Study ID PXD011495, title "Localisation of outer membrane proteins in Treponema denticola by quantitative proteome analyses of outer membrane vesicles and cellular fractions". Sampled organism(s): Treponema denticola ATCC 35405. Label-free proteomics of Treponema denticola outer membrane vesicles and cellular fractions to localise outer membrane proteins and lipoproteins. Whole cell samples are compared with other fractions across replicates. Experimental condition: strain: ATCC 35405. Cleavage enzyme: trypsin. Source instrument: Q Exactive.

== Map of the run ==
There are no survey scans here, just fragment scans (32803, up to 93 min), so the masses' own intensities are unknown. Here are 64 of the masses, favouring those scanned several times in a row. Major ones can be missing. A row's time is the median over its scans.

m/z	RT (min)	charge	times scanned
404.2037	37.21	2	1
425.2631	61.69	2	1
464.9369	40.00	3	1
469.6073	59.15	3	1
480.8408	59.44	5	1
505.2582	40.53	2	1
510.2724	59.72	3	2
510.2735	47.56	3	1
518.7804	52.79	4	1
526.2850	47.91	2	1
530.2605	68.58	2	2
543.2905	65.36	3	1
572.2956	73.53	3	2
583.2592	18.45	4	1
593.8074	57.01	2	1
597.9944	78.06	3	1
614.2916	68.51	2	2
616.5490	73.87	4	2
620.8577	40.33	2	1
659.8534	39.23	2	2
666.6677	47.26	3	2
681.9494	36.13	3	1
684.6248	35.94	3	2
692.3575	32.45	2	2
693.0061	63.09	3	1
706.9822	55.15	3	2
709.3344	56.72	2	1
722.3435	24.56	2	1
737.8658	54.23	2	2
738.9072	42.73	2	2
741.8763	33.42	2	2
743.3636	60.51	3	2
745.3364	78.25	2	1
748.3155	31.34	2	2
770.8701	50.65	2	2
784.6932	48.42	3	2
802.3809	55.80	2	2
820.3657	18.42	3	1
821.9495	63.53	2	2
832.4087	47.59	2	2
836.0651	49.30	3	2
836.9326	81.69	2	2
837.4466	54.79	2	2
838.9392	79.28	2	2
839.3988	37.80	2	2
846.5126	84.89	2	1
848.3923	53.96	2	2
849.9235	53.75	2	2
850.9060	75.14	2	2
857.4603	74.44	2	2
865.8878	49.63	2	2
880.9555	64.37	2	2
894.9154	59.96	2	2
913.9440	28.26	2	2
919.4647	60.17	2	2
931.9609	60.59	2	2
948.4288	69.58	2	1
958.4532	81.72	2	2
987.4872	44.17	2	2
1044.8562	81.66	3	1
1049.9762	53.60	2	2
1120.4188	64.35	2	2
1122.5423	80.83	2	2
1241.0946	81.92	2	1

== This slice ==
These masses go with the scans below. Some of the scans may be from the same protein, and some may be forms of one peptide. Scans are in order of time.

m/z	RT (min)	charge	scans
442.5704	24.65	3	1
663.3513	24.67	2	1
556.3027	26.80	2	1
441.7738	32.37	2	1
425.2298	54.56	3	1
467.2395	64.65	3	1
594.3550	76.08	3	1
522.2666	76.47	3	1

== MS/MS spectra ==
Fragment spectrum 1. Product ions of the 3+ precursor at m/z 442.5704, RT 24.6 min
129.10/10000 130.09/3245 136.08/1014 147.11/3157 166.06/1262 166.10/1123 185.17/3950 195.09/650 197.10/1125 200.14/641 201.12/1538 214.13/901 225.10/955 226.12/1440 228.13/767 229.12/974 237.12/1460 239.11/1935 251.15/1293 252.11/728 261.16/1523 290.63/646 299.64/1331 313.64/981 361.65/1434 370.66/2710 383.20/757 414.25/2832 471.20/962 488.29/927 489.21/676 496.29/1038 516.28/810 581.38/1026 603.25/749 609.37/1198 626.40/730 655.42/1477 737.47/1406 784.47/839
Plausible peptides: {"VIHTYSHNLNK": 0.90}
What each peak is: 129.10 is y1-H2O+; 130.09 is y1-NH3+; 136.08 is immonium Y; 147.11 is y1+; 185.17 is a2+; 261.16 is y2+; 488.29 is y4+; 489.21 is internal HTYS

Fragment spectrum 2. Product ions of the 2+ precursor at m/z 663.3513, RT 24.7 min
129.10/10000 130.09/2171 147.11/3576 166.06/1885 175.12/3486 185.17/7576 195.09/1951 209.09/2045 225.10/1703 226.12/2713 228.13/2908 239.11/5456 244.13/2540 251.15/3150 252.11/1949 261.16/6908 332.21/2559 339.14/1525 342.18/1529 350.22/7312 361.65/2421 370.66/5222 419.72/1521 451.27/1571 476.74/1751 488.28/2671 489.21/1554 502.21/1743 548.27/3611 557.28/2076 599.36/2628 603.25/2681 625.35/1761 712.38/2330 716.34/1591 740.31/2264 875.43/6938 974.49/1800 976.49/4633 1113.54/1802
The same neutral mass as scan 1, in a different charge state and at about the same time. The peaks in common include that scan's y1+, y2+ and y4+.
Plausible peptides: {"VIHTYSHNLNK": 0.99}
What each peak is: 129.10 is y1-H2O+; 130.09 is y1-NH3+; 147.11 is y1+; 185.17 is a2+; 225.10 is internal SH; 228.13 is internal NL; 239.11 is internal HT; 244.13 is y2-NH3+; 251.15 is internal IH; 252.11 is internal HN; 261.16 is y2+; 332.21 is b3-H2O+; 339.14 is internal SHN; 342.18 is b6-H2O++; 350.22 is b3+; 419.72 is b7++; 451.27 is b4+; 476.74 is b8++; 488.28 is y4+; 489.21 is internal HTYS; 502.21 is internal YSHN; 548.27 is y9-H2O++; 557.28 is y9++; 625.35 is y5+; 712.38 is y6+; 875.43 is y7+; 976.49 is y8+; 1113.54 is y9+

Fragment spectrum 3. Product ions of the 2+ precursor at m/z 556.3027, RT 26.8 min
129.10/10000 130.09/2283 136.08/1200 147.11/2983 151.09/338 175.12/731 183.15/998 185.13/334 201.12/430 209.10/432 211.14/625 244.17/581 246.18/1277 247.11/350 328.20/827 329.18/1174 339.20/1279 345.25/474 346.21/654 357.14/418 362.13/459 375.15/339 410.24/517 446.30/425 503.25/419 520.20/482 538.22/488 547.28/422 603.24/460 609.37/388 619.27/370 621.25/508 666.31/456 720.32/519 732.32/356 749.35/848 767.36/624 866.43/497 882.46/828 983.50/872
Plausible peptides: {"KTGTDYTVVK": 0.99}
What each peak is: 129.10 is y1-H2O+; 130.09 is y1-NH3+; 136.08 is immonium Y; 147.11 is y1+; 246.18 is y2+; 345.25 is y3+; 446.30 is y4+; 503.25 is b5+; 609.37 is y5+; 666.31 is b6+; 749.35 is b7-H2O+; 767.36 is b7+; 866.43 is b8+; 882.46 is y8+; 983.50 is y9+

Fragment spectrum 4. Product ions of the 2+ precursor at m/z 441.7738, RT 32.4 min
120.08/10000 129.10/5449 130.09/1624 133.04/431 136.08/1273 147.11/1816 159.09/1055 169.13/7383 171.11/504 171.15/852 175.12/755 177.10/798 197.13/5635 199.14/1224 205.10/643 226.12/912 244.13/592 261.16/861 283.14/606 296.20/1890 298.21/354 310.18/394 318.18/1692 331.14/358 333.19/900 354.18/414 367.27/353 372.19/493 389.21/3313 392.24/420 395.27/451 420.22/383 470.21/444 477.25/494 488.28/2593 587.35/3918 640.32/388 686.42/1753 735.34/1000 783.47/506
Plausible peptides: {"VPVVVAGNK": 0.99}
What each peak is: 129.10 is y1-H2O+; 130.09 is y1-NH3+; 147.11 is y1+; 169.13 is a2+; 171.11 is internal VA; 171.15 is internal VV-CO; 197.13 is b2+; 199.14 is internal VV; 244.13 is y2-NH3+; 261.16 is y2+; 296.20 is b3+; 298.21 is internal VVV; 318.18 is y3+; 367.27 is a4+; 372.19 is y4-NH3+; 389.21 is y4+; 392.24 is y8++; 395.27 is b4+; 488.28 is y5+; 587.35 is y6+; 686.42 is y7+; 783.47 is y8+

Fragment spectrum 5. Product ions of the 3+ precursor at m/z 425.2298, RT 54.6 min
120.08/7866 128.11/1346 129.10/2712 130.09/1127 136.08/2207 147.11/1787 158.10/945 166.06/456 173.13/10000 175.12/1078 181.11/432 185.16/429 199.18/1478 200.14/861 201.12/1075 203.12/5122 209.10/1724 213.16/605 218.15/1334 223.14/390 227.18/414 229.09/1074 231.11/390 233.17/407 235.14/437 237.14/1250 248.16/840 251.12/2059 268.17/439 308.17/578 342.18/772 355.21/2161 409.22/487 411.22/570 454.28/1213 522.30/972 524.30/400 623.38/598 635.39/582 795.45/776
Plausible peptides: {"SIFMNNIVHAK": 0.99}
What each peak is: 120.08 is immonium F; 129.10 is y1-H2O+; 130.09 is y1-NH3+; 147.11 is y1+; 173.13 is a2+; 181.11 is internal HA-CO; 185.16 is internal IV-CO; 200.14 is y2-H2O+; 201.12 is b2+; 209.10 is internal HA; 213.16 is internal IV; 218.15 is y2+; 229.09 is internal NN; 237.14 is internal VH; 308.17 is internal VHA; 342.18 is internal NNI; 355.21 is y3+; 454.28 is y4+; 795.45 is y7+

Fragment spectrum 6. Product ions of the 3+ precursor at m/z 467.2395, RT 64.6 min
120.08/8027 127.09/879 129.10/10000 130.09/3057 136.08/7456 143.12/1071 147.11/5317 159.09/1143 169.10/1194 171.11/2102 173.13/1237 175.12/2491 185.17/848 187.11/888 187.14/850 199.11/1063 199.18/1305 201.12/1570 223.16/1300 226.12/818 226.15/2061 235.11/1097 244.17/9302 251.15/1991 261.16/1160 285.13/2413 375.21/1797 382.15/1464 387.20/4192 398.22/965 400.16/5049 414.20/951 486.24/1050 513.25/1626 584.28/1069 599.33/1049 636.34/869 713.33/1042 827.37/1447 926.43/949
Plausible peptides: {"VDFHLAENVMPK": 0.90}
What each peak is: 120.08 is immonium F; 129.10 is y1-H2O+; 130.09 is y1-NH3+; 147.11 is y1+; 187.11 is a2+; 226.15 is y2-H2O+; 244.17 is y2+; 375.21 is y3+; 398.22 is internal FHL; 400.16 is internal DFH; 414.20 is internal AENV; 513.25 is internal DFHL; 926.43 is b8+

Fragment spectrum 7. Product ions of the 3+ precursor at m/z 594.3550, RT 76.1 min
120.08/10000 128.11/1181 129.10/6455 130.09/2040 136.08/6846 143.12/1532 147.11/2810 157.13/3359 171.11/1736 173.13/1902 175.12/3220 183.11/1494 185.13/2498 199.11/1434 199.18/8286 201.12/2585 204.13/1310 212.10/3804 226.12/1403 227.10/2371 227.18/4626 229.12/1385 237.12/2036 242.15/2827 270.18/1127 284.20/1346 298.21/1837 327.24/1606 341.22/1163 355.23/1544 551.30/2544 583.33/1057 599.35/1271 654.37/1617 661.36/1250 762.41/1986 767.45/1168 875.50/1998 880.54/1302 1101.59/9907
Plausible peptides: {"IIAIGLVPELTSEAAKR": 0.90}
What each peak is: 175.12 is y1+; 199.18 is a2+; 227.18 is b2+; 242.15 is internal AIG; 270.18 is internal GLV; 284.20 is internal IGL; 298.21 is b3+; 355.23 is internal IAIG; 551.30 is y10++; 661.36 is y6+; 762.41 is y7+; 875.50 is y8+; 1101.59 is y10+

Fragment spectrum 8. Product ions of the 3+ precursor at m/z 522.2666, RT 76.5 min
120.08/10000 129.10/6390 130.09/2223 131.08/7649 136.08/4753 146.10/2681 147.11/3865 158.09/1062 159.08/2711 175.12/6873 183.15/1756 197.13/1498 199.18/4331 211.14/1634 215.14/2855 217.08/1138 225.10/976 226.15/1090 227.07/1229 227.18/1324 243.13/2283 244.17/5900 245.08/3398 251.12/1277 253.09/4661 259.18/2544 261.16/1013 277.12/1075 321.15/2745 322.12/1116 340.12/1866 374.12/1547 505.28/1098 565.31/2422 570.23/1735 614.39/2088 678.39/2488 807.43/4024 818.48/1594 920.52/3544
Plausible peptides: {"SAEDEIIEIFKDR": 0.98}
What each peak is: 120.08 is immonium F; 131.08 is a2+; 158.09 is y1-NH3+; 159.08 is b2+; 175.12 is y1+; 374.12 is internal EDE; 565.31 is y4+; 678.39 is y5+; 807.43 is y6+; 920.52 is y7+

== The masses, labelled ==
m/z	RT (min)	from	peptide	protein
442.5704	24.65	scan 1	VIHTYSHNLNK	MutL protein (Q73NX8)
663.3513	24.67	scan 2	VIHTYSHNLNK	MutL protein (Q73NX8)
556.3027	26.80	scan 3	KTGTDYTVVK	MutL protein (Q73NX8)
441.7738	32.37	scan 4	VPVVVAGNK	MutL protein (Q73NX8)
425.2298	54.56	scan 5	SIFMNNIVHAK	MutL protein (Q73NX8)
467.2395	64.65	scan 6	VDFHLAENVMPK	MutL protein (Q73NX8)
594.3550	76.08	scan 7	IIAIGLVPELTSEAAKR	MutL protein (Q73NX8)
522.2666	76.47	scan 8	SAEDEIIEIFKDR	MutL protein (Q73NX8)

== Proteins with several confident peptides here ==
- Scans 1, 2, 3, 4, 5, 6, 7 and 8: 7 peptides of MutL protein (TDE_1024, Q73NX8). These scans cover residues 54-63, 76-92, 101-111, 153-186 and 201-211 of its 459 residues.